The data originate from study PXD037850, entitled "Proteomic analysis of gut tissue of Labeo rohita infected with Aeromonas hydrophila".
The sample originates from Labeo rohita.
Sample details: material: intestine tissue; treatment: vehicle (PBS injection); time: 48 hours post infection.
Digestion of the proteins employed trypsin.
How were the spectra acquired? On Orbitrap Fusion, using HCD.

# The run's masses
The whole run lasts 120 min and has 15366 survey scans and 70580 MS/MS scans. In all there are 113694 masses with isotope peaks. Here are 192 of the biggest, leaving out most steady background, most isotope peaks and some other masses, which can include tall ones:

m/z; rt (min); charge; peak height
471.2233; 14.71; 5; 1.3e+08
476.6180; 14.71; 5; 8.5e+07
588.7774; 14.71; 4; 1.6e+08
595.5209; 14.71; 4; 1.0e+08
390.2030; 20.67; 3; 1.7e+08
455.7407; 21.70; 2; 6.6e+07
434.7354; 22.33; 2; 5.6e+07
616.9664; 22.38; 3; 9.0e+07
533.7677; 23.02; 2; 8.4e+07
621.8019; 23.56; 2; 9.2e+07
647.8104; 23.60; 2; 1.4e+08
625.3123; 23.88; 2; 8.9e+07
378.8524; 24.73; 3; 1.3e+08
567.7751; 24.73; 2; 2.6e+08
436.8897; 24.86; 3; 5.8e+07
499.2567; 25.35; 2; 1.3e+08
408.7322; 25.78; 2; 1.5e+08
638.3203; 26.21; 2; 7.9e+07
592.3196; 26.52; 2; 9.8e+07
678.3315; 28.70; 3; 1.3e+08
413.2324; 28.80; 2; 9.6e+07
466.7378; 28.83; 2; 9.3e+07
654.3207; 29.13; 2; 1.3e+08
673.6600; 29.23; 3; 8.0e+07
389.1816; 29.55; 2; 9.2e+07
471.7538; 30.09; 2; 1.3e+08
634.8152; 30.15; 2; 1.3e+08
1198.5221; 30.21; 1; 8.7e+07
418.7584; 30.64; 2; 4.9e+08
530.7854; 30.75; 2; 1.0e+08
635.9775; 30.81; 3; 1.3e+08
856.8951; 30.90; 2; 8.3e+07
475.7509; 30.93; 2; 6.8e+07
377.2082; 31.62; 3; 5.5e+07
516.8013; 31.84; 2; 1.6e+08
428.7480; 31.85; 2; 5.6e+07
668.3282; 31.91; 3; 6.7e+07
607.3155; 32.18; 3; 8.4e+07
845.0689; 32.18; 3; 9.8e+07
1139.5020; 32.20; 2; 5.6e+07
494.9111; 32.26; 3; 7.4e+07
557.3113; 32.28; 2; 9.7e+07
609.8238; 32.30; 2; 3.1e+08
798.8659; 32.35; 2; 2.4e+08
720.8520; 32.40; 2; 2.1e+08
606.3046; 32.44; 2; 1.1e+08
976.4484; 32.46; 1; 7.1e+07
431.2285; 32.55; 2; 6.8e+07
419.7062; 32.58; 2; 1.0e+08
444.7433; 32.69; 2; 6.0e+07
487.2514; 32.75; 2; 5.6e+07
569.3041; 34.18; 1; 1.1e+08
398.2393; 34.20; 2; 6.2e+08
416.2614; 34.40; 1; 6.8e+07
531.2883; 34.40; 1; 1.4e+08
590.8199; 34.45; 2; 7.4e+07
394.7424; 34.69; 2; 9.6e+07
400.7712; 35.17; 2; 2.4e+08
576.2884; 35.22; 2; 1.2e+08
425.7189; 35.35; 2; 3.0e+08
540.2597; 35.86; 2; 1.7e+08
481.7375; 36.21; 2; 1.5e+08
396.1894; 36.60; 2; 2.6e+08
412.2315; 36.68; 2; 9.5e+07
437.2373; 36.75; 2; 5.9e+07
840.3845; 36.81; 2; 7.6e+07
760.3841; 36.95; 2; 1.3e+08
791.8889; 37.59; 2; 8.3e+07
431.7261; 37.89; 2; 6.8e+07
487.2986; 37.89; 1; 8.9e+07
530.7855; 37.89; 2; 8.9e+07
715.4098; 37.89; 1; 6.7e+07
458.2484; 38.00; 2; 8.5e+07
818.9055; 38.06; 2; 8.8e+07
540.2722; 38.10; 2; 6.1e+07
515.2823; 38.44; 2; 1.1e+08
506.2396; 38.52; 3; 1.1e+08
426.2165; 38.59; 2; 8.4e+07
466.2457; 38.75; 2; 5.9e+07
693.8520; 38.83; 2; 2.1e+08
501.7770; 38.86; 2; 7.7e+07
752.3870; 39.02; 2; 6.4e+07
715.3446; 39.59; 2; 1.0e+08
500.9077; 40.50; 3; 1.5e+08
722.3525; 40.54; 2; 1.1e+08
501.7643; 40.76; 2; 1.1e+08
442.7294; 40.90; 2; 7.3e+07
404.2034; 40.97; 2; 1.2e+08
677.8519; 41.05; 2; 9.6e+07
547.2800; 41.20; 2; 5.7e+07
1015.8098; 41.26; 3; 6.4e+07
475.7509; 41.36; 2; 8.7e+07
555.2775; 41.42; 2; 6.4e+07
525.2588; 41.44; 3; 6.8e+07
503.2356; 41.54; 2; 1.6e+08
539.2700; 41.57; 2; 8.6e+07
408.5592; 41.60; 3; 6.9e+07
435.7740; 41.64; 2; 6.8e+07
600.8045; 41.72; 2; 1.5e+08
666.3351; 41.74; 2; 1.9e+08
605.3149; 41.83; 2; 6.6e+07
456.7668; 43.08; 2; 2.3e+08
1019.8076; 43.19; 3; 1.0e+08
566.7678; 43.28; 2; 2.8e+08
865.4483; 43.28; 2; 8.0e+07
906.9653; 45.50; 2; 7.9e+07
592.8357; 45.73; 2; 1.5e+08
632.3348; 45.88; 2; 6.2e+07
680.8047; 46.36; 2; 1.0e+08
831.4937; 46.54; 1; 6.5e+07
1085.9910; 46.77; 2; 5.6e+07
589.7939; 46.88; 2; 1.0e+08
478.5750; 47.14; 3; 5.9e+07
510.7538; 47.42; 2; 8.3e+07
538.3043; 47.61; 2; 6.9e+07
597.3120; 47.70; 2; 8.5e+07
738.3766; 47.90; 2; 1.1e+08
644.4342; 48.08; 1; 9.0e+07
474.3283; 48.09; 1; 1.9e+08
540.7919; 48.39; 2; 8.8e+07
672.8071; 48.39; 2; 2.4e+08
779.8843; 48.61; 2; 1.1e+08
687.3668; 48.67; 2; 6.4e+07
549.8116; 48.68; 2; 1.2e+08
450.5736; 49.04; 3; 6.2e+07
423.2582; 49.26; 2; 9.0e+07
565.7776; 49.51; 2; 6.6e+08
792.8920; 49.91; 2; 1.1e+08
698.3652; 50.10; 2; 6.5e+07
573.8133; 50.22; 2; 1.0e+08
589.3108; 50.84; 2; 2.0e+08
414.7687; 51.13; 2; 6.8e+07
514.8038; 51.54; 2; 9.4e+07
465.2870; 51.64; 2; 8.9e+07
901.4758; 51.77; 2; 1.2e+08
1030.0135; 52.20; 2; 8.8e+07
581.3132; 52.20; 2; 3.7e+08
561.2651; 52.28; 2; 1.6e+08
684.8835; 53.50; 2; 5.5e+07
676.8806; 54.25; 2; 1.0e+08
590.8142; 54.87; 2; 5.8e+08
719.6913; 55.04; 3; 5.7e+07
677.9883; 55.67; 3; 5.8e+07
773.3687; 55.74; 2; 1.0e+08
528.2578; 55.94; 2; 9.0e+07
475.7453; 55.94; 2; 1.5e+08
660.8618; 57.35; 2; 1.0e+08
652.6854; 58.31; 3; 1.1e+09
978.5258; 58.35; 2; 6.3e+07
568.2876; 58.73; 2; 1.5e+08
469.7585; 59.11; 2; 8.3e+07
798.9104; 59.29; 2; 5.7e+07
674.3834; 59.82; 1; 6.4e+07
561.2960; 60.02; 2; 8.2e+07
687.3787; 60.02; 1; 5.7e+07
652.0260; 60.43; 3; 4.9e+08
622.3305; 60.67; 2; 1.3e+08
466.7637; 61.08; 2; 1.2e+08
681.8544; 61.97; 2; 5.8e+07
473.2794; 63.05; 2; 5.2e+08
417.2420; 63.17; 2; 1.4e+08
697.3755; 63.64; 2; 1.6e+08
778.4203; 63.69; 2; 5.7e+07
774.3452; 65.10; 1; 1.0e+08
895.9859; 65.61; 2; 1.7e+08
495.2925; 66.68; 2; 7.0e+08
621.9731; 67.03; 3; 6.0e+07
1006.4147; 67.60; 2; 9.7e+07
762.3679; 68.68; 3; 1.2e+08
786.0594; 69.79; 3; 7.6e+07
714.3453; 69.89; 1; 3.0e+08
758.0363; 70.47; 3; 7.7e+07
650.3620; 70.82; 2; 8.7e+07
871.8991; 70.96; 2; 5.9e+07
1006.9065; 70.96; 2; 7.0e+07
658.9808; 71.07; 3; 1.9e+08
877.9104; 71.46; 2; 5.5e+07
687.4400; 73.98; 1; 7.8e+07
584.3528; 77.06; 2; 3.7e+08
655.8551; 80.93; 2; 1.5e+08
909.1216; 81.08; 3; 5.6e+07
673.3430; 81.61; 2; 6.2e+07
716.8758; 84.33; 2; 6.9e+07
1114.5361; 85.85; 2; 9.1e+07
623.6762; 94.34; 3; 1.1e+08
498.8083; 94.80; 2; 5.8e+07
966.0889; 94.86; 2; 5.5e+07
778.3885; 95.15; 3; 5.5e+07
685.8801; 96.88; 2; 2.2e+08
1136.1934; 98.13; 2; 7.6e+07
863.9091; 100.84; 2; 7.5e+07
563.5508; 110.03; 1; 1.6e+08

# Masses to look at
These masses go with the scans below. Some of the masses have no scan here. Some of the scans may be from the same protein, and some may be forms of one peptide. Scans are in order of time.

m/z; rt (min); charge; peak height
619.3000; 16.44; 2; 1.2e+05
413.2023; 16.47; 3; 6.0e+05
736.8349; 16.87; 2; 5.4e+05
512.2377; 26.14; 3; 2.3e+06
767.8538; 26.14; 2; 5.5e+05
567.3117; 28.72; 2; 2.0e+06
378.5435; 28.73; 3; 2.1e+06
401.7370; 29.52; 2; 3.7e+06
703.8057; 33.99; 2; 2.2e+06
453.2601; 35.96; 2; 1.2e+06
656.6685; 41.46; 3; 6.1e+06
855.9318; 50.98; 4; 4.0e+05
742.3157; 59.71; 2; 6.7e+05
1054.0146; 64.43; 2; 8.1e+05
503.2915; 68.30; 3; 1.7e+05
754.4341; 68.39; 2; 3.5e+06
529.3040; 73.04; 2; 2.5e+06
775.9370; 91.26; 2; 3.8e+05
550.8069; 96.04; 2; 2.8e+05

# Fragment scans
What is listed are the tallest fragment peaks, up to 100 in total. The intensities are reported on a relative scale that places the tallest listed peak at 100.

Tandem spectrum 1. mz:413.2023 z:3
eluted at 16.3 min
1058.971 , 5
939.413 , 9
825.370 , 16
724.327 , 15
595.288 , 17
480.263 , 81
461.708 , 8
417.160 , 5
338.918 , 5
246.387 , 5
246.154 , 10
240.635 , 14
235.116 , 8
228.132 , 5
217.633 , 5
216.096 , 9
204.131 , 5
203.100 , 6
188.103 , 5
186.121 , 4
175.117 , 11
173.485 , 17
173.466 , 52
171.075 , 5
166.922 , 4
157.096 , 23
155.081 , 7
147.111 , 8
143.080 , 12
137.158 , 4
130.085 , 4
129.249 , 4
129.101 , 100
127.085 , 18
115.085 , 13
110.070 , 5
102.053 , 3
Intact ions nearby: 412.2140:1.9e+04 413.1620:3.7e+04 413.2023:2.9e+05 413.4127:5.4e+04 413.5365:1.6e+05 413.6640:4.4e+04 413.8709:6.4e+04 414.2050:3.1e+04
Fragment annotation: 175.117 -> y1, 246.154 -> y2, 480.263 -> y4, 240.635 -> y4 2+, 595.288 -> y5, 724.327 -> y6, 825.370 -> y7, 939.413 -> y8, 157.096 -> b2, 228.132 -> b3, 129.101 -> a2, 115.085 -> AA-CO internal, 143.080 -> AA internal, 188.103 -> NT-CO internal, 216.096 -> NT internal, 235.116 -> PH internal, 102.053 -> imm. E, 110.070 -> imm. H
Likeliest peptide: GVAANTEDPHAR
Est. probability: 99%
From: Talin-1 isoform X1 (ROHU_010429, A0A498LW71)

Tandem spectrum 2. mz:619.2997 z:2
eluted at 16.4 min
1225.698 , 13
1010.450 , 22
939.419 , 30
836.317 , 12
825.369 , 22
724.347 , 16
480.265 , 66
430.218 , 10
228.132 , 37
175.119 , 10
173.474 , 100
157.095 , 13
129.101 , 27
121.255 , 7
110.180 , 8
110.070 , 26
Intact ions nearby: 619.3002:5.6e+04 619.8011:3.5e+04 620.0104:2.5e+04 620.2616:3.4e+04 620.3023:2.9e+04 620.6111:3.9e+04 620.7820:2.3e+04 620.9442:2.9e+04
The same neutral mass as scan 1, at another charge and at about the same time. Recurring here: that scan's b2, b3, y1, y4, y7 and y8.
Fragment annotation: 175.119 -> y1, 480.265 -> y4, 724.347 -> y6, 825.369 -> y7, 939.419 -> y8, 1010.450 -> y9, 157.095 -> b2, 228.132 -> b3, 129.101 -> a2, 110.070 -> imm. H
Likeliest peptide: GVAANTEDPHAR
Est. probability: 99%
From: Talin-1 isoform X1 (ROHU_010429, A0A498LW71)

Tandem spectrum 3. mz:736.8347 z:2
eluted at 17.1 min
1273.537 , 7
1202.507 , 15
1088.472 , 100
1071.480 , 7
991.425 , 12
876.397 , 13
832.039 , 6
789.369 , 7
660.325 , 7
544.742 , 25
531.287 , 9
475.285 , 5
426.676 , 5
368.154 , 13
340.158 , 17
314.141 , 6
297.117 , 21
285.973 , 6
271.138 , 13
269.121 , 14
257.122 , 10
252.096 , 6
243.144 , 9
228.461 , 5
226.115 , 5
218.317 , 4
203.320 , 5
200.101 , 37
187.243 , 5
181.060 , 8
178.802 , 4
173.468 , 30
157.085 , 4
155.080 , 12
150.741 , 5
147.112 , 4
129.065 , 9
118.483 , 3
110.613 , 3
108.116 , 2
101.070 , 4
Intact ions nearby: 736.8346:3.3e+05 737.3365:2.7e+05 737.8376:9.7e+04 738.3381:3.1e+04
Fragment annotation: 147.112 -> y1, 531.287 -> y4, 660.325 -> y5, 789.369 -> y6, 876.397 -> y7, 991.425 -> y8, 1088.472 -> y9, 544.742 -> y9 2+, 1202.507 -> y10, 129.065 -> b2, 200.101 -> b3, 271.138 -> b4, 368.154 -> b5-NH3, 101.070 -> a2, 243.144 -> a4, 257.122 -> QQ internal
Likeliest peptide: GAAANPDSEEQQQK
Est. probability: 99%
From: Talin-1 isoform X1 (ROHU_010429, A0A498LW71)

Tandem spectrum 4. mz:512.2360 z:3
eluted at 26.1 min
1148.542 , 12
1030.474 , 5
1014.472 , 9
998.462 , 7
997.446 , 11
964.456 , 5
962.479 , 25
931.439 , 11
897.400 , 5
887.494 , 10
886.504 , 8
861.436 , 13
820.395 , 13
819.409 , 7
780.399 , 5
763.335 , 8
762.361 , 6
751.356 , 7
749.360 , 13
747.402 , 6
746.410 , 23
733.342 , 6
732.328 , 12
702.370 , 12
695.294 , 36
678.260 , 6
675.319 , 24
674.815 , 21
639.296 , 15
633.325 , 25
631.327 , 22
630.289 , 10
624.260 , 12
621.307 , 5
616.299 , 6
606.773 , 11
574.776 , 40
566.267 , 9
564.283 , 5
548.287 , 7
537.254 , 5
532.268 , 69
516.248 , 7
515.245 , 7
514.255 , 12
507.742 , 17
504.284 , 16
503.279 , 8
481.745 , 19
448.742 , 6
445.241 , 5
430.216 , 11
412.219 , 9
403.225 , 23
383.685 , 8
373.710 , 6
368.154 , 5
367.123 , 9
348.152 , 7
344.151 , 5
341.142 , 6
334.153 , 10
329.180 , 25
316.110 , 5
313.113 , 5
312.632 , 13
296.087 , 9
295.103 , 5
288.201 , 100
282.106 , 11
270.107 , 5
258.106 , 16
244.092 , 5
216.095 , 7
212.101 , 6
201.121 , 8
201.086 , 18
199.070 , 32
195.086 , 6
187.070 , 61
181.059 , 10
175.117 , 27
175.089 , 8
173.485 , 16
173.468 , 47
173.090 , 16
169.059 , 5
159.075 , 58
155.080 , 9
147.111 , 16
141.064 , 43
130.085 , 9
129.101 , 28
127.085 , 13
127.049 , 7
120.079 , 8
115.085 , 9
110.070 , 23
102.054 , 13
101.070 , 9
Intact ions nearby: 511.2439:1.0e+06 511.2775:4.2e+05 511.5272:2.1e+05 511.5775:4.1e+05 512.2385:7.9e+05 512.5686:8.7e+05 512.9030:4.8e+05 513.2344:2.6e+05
Fragment annotation: 147.111 -> y1, 504.284 -> y4, 633.325 -> y5, 746.410 -> y6, 373.710 -> y6 2+, 861.436 -> y7, 962.479 -> y8, 481.745 -> y8 2+, 1148.542 -> y10, 574.776 -> y10 2+, 639.296 -> y11 2+, 674.815 -> y12 2+, 732.328 -> y13 2+, 187.070 -> b2, 258.106 -> b3, 129.101 -> y1-H2O, 130.085 -> y1-NH3, 616.299 -> y5-NH3, 537.254 -> y9-H2O 2+, 566.267 -> y10-NH3 2+, 630.289 -> y11-H2O 2+, 169.059 -> b2-H2O, 159.075 -> a2, 316.110 -> DAE internal, 102.054 -> imm. E, 675.319 -> y12 2+ isotope
Likeliest peptide: ADAEGETDLENSRK
Est. probability: 99%
From: Talin-1 isoform X1 (ROHU_010429, A0A498LW71)

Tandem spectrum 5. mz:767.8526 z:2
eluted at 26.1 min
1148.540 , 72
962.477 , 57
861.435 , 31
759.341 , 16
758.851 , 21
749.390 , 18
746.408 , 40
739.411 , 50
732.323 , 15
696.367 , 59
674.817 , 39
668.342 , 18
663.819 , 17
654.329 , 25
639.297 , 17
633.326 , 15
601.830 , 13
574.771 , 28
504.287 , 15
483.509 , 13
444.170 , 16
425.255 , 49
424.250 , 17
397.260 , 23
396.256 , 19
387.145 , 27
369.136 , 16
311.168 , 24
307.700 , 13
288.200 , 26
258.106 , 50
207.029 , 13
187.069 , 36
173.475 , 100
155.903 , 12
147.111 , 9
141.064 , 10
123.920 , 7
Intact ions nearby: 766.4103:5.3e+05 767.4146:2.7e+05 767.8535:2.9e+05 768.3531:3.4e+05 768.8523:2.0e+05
The same neutral mass as scan 4, at another charge and at about the same time. The peaks in common include scan 4's y6, y7, y8, y10, y10 2+, y11 2+, y12 2+ and y13 2+.
Fragment annotation: 147.111 -> y1, 504.287 -> y4, 633.326 -> y5, 746.408 -> y6, 861.435 -> y7, 962.477 -> y8, 1148.540 -> y10, 574.771 -> y10 2+, 639.297 -> y11 2+, 674.817 -> y12 2+, 732.323 -> y13 2+, 187.069 -> b2, 258.106 -> b3, 387.145 -> b4, 444.170 -> b5, 369.136 -> b4-H2O, 758.851 -> precursor-H2O 2+, 759.341 -> precursor-NH3 2+
Likeliest peptide: ADAEGETDLENSRK
Est. probability: 99%
From: Talin-1 isoform X1 (ROHU_010429, A0A498LW71)

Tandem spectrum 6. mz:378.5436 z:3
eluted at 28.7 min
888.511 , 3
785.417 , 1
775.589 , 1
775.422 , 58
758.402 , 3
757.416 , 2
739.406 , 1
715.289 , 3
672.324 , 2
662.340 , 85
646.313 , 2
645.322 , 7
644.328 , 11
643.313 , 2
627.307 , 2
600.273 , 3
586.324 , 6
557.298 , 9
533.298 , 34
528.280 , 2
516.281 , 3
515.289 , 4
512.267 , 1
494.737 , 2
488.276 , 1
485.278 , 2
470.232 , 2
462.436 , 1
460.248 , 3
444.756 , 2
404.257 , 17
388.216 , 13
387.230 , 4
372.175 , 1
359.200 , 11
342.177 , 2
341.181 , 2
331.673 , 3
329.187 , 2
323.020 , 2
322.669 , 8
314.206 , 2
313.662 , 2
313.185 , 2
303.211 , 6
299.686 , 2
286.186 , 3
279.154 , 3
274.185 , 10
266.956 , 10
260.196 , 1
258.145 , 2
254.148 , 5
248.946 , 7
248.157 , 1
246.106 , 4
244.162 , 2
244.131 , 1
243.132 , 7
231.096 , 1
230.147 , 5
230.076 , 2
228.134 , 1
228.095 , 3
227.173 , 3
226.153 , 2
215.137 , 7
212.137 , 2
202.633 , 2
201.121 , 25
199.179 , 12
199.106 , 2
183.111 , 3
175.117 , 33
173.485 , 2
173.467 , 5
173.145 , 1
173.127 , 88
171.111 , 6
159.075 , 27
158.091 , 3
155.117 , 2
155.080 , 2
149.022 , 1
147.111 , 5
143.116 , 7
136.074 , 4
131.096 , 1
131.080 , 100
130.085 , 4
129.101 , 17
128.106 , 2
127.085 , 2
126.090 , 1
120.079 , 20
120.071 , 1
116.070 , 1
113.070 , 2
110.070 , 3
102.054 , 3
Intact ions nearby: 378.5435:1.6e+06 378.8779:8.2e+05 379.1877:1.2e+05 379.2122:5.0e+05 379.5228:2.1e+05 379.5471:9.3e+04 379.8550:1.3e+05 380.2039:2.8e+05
Fragment annotation: 175.117 -> y1, 303.211 -> y2, 404.257 -> y3, 202.633 -> y3 2+, 533.298 -> y4, 662.340 -> y5, 331.673 -> y5 2+, 775.422 -> y6, 388.216 -> y6 2+, 888.511 -> y7, 444.756 -> y7 2+, 488.276 -> y8 2+, 159.075 -> b2, 246.106 -> b3, 158.091 -> y1-NH3, 286.186 -> y2-NH3, 387.230 -> y3-NH3, 515.289 -> y4-H2O, 258.145 -> y4-H2O 2+, 644.328 -> y5-H2O, 322.669 -> y5-H2O 2+, 757.416 -> y6-H2O, 758.402 -> y6-NH3, 228.095 -> b3-H2O, 341.181 -> b4-H2O, 131.080 -> a2, 173.127 -> SL-CO internal, 183.111 -> SL-H2O internal, 199.179 -> LI-CO internal, 201.121 -> SL internal, 212.137 -> TK-H2O internal, 215.137 -> IE-CO internal, 227.173 -> LI internal, 230.147 -> TK internal, 231.096 -> ET internal, 243.132 -> IE internal, 314.206 -> SLI internal, 372.175 -> IEE internal, 102.054 -> imm. E
Likeliest peptide: SASLIEETKR
Est. probability: 99%
From: Talin-1 isoform X1 (ROHU_010429, A0A498LW71)

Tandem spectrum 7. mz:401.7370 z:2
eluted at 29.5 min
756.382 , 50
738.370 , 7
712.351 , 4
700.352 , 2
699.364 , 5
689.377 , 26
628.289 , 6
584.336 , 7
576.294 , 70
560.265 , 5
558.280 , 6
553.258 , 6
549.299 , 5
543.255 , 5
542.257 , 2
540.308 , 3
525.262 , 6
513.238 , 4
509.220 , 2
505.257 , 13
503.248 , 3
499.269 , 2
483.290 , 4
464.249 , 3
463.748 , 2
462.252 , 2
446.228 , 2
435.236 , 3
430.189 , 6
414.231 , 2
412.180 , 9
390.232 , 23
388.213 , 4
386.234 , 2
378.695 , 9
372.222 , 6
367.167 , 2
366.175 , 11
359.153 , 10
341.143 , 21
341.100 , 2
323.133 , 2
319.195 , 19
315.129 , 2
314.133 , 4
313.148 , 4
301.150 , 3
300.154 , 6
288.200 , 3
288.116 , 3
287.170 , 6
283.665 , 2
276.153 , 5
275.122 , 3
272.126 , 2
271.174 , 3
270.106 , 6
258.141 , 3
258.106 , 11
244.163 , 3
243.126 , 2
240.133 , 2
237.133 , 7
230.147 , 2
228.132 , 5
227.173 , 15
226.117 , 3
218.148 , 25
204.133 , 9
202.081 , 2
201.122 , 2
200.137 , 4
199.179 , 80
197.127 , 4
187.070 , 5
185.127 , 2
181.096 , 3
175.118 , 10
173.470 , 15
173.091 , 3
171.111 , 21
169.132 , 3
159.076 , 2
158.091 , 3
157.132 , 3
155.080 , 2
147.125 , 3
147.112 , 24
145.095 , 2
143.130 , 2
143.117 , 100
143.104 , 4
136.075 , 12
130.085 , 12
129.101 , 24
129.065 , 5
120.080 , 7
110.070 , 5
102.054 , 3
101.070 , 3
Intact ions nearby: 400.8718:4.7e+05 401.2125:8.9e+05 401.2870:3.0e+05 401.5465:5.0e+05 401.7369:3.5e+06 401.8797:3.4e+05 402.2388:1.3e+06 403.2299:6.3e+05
Fragment annotation: 147.112 -> y1, 218.148 -> y2, 319.195 -> y3, 390.232 -> y4, 505.257 -> y5, 576.294 -> y6, 689.377 -> y7, 227.173 -> b2, 129.101 -> y1-H2O, 130.085 -> y1-NH3, 200.137 -> y2-H2O, 201.122 -> y2-NH3, 372.222 -> y4-H2O, 558.280 -> y6-H2O, 199.179 -> a2, 258.106 -> ADA internal, 270.106 -> DAT-H2O internal, 288.116 -> DAT internal, 300.154 -> LAD internal, 359.153 -> ADAT internal
Likeliest peptide: LLADATAK
Est. probability: 99%
From: Talin-1 isoform X1 (ROHU_010429, A0A498LW71)

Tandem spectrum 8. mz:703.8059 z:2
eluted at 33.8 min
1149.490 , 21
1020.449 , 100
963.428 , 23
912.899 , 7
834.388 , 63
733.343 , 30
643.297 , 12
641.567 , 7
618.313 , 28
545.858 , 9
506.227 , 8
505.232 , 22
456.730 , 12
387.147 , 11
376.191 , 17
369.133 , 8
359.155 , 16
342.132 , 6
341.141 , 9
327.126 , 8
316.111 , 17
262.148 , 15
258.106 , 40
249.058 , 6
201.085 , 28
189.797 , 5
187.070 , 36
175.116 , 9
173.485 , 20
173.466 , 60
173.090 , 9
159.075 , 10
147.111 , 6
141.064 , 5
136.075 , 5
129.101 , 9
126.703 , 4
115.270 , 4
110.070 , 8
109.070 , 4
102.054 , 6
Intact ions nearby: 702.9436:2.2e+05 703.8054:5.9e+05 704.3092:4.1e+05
Against scan 4, the neutral mass is about 128.09 Da lighter. Recurring here: that scan's b2 and b3. Shifted by that mass: that scan's y4 to 376.191 (y3 here), y5 to 505.232 (y4 here), y6 to 618.313 (y5 here), y7 to 733.343 (y6 here), y8 to 834.388 (y7 here).
Fragment annotation: 175.116 -> y1, 262.148 -> y2, 376.191 -> y3, 505.232 -> y4, 618.313 -> y5, 733.343 -> y6, 834.388 -> y7, 963.428 -> y8, 1020.449 -> y9, 1149.490 -> y10, 187.070 -> b2, 258.106 -> b3, 387.147 -> b4, 369.133 -> b4-H2O, 159.075 -> a2, 359.155 -> a4, 173.090 -> AE-CO internal, 201.085 -> AE internal, 316.111 -> DAE internal, 102.054 -> imm. E
Likeliest peptide: ADAEGETDLENSR
Est. probability: 99%
From: Talin-1 isoform X1 (ROHU_010429, A0A498LW71)

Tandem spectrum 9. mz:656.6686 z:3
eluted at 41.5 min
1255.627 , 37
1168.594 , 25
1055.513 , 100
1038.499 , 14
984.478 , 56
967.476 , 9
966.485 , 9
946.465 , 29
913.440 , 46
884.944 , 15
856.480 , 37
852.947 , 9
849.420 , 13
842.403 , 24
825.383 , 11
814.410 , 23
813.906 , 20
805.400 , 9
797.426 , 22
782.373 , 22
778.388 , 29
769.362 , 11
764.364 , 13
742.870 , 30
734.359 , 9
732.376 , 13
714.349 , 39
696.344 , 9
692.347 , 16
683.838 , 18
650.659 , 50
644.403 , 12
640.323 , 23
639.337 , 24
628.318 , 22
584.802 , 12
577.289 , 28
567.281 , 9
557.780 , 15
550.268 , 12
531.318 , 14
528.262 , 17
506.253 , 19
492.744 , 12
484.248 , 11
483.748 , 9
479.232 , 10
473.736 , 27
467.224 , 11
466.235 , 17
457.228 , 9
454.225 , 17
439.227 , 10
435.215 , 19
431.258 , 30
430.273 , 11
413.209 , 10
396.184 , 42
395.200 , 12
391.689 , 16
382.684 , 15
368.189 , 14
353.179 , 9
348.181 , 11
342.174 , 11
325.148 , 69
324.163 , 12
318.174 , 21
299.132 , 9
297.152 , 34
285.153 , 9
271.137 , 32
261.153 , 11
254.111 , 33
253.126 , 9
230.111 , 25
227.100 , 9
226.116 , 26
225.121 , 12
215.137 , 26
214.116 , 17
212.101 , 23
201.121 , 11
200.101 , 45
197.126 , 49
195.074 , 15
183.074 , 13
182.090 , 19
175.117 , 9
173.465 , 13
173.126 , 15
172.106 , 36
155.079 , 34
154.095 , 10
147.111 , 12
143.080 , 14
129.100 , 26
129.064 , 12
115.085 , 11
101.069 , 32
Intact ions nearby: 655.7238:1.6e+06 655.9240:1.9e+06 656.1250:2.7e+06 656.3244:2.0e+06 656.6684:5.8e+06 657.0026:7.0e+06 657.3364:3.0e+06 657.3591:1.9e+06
Fragment annotation: 147.111 -> y1, 261.153 -> y2, 348.181 -> y3, 435.215 -> y4, 506.253 -> y5, 577.289 -> y6, 714.349 -> y7, 842.403 -> y8, 913.440 -> y9, 457.228 -> y9 2+, 984.478 -> y10, 492.744 -> y10 2+, 1055.513 -> y11, 528.262 -> y11 2+, 1168.594 -> y12, 584.802 -> y12 2+, 1255.627 -> y13, 628.318 -> y13 2+, 692.347 -> y14 2+, 742.870 -> y15 2+, 778.388 -> y16 2+, 813.906 -> y17 2+, 849.420 -> y18 2+, 884.944 -> y19 2+, 200.101 -> b2, 271.137 -> b3, 342.174 -> b4, 413.209 -> b5, 484.248 -> b6, 696.344 -> b15 2+, 129.100 -> y1-H2O, 825.383 -> y8-NH3, 683.838 -> y14-NH3 2+, 734.359 -> y15-NH3 2+, 805.400 -> y17-NH3 2+, 182.090 -> b2-H2O, 183.074 -> b2-NH3, 253.126 -> b3-H2O, 254.111 -> b3-NH3, 324.163 -> b4-H2O, 325.148 -> b4-NH3, 395.200 -> b5-H2O, 396.184 -> b5-NH3, 466.235 -> b6-H2O, 467.224 -> b6-NH3, 567.281 -> b7-H2O, 782.373 -> b9-H2O, 966.485 -> b11-H2O, 967.476 -> b11-NH3, 101.069 -> a1, 172.106 -> a2, 650.659 -> precursor-H2O 3+, 115.085 -> AA-CO internal, 143.080 -> AA internal, 173.126 -> SI-CO internal, 201.121 -> SI internal, 212.101 -> TQ-H2O internal, 214.116 -> AAA internal, 230.111 -> TQ internal, 285.153 -> AAAA internal, 814.410 -> y17 2+ isotope
Likeliest peptide: QAAAAATQSIAAAQHAASSNK
Est. probability: 99%
From: Talin-1 isoform X1 (ROHU_010429, A0A498LW71)

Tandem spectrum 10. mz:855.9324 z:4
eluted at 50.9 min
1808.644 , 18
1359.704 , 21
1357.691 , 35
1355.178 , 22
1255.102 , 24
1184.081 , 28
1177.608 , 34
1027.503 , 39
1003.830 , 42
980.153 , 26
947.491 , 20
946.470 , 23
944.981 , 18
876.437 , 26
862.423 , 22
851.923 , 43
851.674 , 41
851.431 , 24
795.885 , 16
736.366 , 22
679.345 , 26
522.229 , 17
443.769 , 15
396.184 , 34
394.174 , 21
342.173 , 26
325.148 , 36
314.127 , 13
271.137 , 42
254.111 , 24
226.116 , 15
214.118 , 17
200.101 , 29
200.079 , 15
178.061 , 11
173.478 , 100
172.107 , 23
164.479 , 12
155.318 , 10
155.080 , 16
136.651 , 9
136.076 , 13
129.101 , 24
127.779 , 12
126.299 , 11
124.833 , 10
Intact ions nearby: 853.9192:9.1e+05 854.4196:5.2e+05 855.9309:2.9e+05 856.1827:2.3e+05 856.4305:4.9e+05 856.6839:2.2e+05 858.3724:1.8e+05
Compared with scan 9, this peptide measures about 1452.72 Da heavier. Shared peaks include that scan's b2, b3 and b4.
Fragment annotation: 394.174 -> y3, 522.229 -> y4, 862.423 -> y7, 1357.691 -> y12, 679.345 -> y12 2+, 736.366 -> y13 2+, 200.101 -> b2, 271.137 -> b3, 342.173 -> b4, 129.101 -> y1-H2O, 254.111 -> b3-NH3, 325.148 -> b4-NH3, 396.184 -> b5-NH3, 172.107 -> a2, 851.431 -> precursor-H2O 4+, 851.674 -> precursor-NH3 4+, 214.118 -> AAA internal, 851.923 -> precursor-NH3 4+ isotope
Likeliest peptide: QAAAAATQSIAAAQHAASSNKNPAAQQQLVQSC(+57.02)K
Est. probability: 60%
From: Talin-1 isoform X1 (ROHU_010429, A0A498LW71), if the peptide is right

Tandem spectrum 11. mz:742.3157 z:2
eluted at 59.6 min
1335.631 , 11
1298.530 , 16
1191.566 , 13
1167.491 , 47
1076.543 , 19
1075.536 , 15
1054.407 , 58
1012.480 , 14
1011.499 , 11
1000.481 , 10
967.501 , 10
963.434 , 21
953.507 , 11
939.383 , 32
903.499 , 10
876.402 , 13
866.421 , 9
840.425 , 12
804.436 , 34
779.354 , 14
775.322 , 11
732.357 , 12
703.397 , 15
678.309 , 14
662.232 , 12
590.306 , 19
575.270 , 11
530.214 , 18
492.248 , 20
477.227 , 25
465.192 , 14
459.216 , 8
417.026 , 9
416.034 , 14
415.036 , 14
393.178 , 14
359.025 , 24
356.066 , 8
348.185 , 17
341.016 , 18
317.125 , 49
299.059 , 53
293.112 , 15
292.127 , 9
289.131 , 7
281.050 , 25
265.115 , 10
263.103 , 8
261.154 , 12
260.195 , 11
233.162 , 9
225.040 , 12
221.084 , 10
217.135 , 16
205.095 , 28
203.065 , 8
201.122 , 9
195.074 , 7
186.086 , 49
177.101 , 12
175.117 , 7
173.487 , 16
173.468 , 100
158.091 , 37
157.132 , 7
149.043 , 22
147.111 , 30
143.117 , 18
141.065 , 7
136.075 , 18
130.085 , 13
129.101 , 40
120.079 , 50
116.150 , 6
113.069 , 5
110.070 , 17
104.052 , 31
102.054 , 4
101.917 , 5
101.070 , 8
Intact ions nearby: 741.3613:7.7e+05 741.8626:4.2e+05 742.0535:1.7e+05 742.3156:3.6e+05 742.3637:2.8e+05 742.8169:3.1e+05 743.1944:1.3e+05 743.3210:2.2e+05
Fragment annotation: 147.111 -> y1, 393.178 -> y3, 492.248 -> y4, 678.309 -> y6, 779.354 -> y7, 939.383 -> y8, 1054.407 -> y9, 1167.491 -> y10, 1298.530 -> y11, 186.086 -> b2, 317.125 -> b3, 129.101 -> y1-H2O, 130.085 -> y1-NH3, 158.091 -> a2, 289.131 -> a3, 104.052 -> imm. M
Likeliest peptide: NAMLDC(+57.02)TADVMDK
Est. probability: 99%
From: Talin-1 isoform X1 (ROHU_010429, A0A498LW71)
Further peaks fit a co-eluting peptide: FGSDGDVTLIENSK [z=2] - 205.095 -> b2, 292.127 -> b3, 348.185 -> y3, 477.227 -> y4, 590.306 -> y5, 703.397 -> y6, 804.436 -> y7

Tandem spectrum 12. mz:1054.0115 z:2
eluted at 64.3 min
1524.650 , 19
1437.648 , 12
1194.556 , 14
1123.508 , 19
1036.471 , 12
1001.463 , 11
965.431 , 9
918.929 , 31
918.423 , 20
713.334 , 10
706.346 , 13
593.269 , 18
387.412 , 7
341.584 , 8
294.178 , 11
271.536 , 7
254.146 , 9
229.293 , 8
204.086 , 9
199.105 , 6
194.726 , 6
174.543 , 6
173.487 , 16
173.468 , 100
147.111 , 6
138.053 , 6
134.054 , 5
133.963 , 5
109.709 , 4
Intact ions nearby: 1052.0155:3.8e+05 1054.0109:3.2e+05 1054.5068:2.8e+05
Fragment annotation: 147.111 -> y1, 593.269 -> y5, 706.346 -> y6, 965.431 -> y8, 1036.471 -> y9, 1123.508 -> y10, 1194.556 -> y11, 1437.648 -> y13, 1524.650 -> y14, 918.423 -> y17 2+, 254.146 -> b3-H2O, 918.929 -> y17 2+ isotope
Likeliest peptide: ATVPTISDQASAMQLSQC(+57.02)AK
Est. probability: 90%
From: Talin-1 isoform X1 (ROHU_010429, A0A498LW71)

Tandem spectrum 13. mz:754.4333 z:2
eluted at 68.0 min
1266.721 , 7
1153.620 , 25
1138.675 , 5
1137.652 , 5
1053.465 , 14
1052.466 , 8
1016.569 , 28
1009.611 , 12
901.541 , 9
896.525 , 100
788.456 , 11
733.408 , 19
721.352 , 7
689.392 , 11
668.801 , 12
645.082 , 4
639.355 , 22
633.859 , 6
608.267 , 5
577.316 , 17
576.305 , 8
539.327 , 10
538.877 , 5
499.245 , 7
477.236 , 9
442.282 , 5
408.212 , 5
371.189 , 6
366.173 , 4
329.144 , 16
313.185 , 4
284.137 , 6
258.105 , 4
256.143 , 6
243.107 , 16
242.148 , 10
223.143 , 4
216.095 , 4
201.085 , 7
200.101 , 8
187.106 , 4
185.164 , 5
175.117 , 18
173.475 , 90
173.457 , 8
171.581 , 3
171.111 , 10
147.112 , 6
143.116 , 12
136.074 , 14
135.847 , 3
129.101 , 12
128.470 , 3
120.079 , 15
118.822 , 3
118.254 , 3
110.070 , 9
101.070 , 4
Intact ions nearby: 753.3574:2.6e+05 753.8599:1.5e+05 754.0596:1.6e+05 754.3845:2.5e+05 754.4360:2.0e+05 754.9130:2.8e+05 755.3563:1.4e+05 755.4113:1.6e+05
Fragment annotation: 175.117 -> y1, 896.525 -> y8, 1009.611 -> y9, 1137.652 -> y10, 1266.721 -> y11, 633.859 -> y11 2+, 171.111 -> b2, 242.148 -> b3, 371.189 -> b4, 499.245 -> b5, 143.116 -> a2, 329.144 -> AEQ internal, 101.070 -> imm. Q
Likeliest peptide: AVAEQIPQLVQGVR
Est. probability: 90%
From: Talin-1 isoform X1 (ROHU_010429, A0A498LW71)

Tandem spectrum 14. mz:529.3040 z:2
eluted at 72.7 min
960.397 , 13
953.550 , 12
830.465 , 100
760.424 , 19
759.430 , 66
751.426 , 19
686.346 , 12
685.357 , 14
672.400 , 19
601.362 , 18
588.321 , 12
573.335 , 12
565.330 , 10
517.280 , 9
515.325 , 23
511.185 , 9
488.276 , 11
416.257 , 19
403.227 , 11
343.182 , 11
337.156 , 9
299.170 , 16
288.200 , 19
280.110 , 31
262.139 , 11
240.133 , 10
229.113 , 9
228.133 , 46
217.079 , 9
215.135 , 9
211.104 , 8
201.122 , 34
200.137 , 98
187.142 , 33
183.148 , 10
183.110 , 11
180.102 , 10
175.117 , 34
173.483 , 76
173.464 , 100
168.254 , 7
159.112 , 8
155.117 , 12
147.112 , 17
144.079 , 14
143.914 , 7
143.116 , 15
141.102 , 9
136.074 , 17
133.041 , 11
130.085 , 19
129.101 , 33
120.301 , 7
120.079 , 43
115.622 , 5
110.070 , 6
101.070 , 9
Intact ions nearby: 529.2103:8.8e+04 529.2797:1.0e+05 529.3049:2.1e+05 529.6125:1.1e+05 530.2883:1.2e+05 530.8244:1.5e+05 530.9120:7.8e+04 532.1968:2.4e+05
Fragment annotation: 175.117 -> y1, 288.200 -> y2, 488.276 -> y4, 601.362 -> y5, 672.400 -> y6, 759.430 -> y7, 830.465 -> y8, 228.133 -> b2, 299.170 -> b3, 211.104 -> b2-NH3, 200.137 -> a2
Likeliest peptide: NLASALAELR
Est. probability: 99%
From: Talin-1 isoform X1 (ROHU_010429, A0A498LW71)

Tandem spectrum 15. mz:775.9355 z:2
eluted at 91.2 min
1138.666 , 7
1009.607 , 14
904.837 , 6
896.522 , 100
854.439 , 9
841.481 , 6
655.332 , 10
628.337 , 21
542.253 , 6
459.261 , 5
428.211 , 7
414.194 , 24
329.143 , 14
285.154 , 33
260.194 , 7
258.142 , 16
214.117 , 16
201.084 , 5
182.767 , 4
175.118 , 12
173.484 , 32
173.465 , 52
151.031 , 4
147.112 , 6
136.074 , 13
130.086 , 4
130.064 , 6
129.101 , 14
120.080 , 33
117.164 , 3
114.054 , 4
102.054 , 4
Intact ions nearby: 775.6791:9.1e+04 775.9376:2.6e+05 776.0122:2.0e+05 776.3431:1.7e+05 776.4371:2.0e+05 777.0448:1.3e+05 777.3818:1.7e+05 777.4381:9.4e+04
Compared with scan 13, the neutral mass is about 43.00 Da heavier. Shared peaks include that scan's y1, y8 and y9. Shifted by that mass: that scan's b2 to 214.117, b3 to 285.154, b4 to 414.194, b5 to 542.253.
Fragment annotation: 175.118 -> y1, 459.261 -> y4, 896.522 -> y8, 1009.607 -> y9, 214.117 -> b2, 285.154 -> b3, 414.194 -> b4, 542.253 -> b5, 655.332 -> b6, 201.084 -> AE internal, 329.143 -> AEQ internal, 428.211 -> VAEQ internal, 102.054 -> imm. E
Likeliest peptide: (+43.01)-AVAEQIPQLVQGVR
Est. probability: 85%
From: Talin-1 isoform X1 (ROHU_010429, A0A498LW71)

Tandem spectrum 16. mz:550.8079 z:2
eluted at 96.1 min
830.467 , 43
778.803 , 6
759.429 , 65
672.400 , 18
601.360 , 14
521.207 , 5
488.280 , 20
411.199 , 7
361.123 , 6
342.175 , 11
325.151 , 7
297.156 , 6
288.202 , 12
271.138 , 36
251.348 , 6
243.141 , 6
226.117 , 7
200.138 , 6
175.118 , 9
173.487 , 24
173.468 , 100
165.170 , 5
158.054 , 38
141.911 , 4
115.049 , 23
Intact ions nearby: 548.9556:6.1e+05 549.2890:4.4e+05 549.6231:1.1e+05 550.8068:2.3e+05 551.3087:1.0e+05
Against scan 14, this peptide measures about 43.01 Da heavier. The peaks in common include scan 14's y1, y2, y4, y5, y6, y7 and y8. Moved by the same mass: scan 14's b2 to 271.138, b3 to 342.175.
Fragment annotation: 175.118 -> y1, 288.202 -> y2, 488.280 -> y4, 601.360 -> y5, 672.400 -> y6, 759.429 -> y7, 830.467 -> y8, 158.054 -> b1, 271.138 -> b2, 342.175 -> b3, 325.151 -> b3-NH3, 411.199 -> b4-H2O, 243.141 -> a2
Likeliest peptide: (+43.01)-NLASALAELR
Est. probability: 85%
From: Talin-1 isoform X1 (ROHU_010429, A0A498LW71)

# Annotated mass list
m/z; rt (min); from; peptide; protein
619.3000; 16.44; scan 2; GVAANTEDPHAR; Talin-1 isoform X1 (A0A498LW71)
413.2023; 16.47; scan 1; GVAANTEDPHAR; Talin-1 isoform X1 (A0A498LW71)
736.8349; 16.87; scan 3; GAAANPDSEEQQQK; Talin-1 isoform X1 (A0A498LW71)
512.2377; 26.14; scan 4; ADAEGETDLENSRK; Talin-1 isoform X1 (A0A498LW71)
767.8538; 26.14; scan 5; ADAEGETDLENSRK; Talin-1 isoform X1 (A0A498LW71)
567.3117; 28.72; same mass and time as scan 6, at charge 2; SASLIEETKR; Talin-1 isoform X1 (A0A498LW71)
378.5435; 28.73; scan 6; SASLIEETKR; Talin-1 isoform X1 (A0A498LW71)
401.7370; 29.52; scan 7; LLADATAK; Talin-1 isoform X1 (A0A498LW71)
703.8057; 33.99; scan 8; ADAEGETDLENSR; Talin-1 isoform X1 (A0A498LW71)
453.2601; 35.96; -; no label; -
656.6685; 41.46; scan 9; QAAAAATQSIAAAQHAASSNK; Talin-1 isoform X1 (A0A498LW71)
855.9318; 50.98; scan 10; QAAAAATQSIAAAQHAASSNKNPAAQQQLVQSC(+57.02)K (uncertain); Talin-1 isoform X1 (A0A498LW71), if the peptide is right
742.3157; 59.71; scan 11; NAMLDC(+57.02)TADVMDK; Talin-1 isoform X1 (A0A498LW71)
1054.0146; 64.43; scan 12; ATVPTISDQASAMQLSQC(+57.02)AK; Talin-1 isoform X1 (A0A498LW71)
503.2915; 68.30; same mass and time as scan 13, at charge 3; AVAEQIPQLVQGVR; Talin-1 isoform X1 (A0A498LW71)
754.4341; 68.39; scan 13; AVAEQIPQLVQGVR; Talin-1 isoform X1 (A0A498LW71)
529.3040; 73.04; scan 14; NLASALAELR; Talin-1 isoform X1 (A0A498LW71)
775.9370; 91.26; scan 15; (+43.01)-AVAEQIPQLVQGVR; Talin-1 isoform X1 (A0A498LW71)
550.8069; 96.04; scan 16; (+43.01)-NLASALAELR; Talin-1 isoform X1 (A0A498LW71)

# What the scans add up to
- Scans 1, 2, 3, 4, 5, 6, 7, 8, 9, 11, 12, 13, 14, 15 and 16: 11 peptides of Talin-1 isoform X1 (ROHU_010429, A0A498LW71). These scans cover residues 809-822, 829-836, 843-856, 890-910, 924-937, 972-1001 and 1097-1131 of its 2491 residues. Scan 10 may belong here too.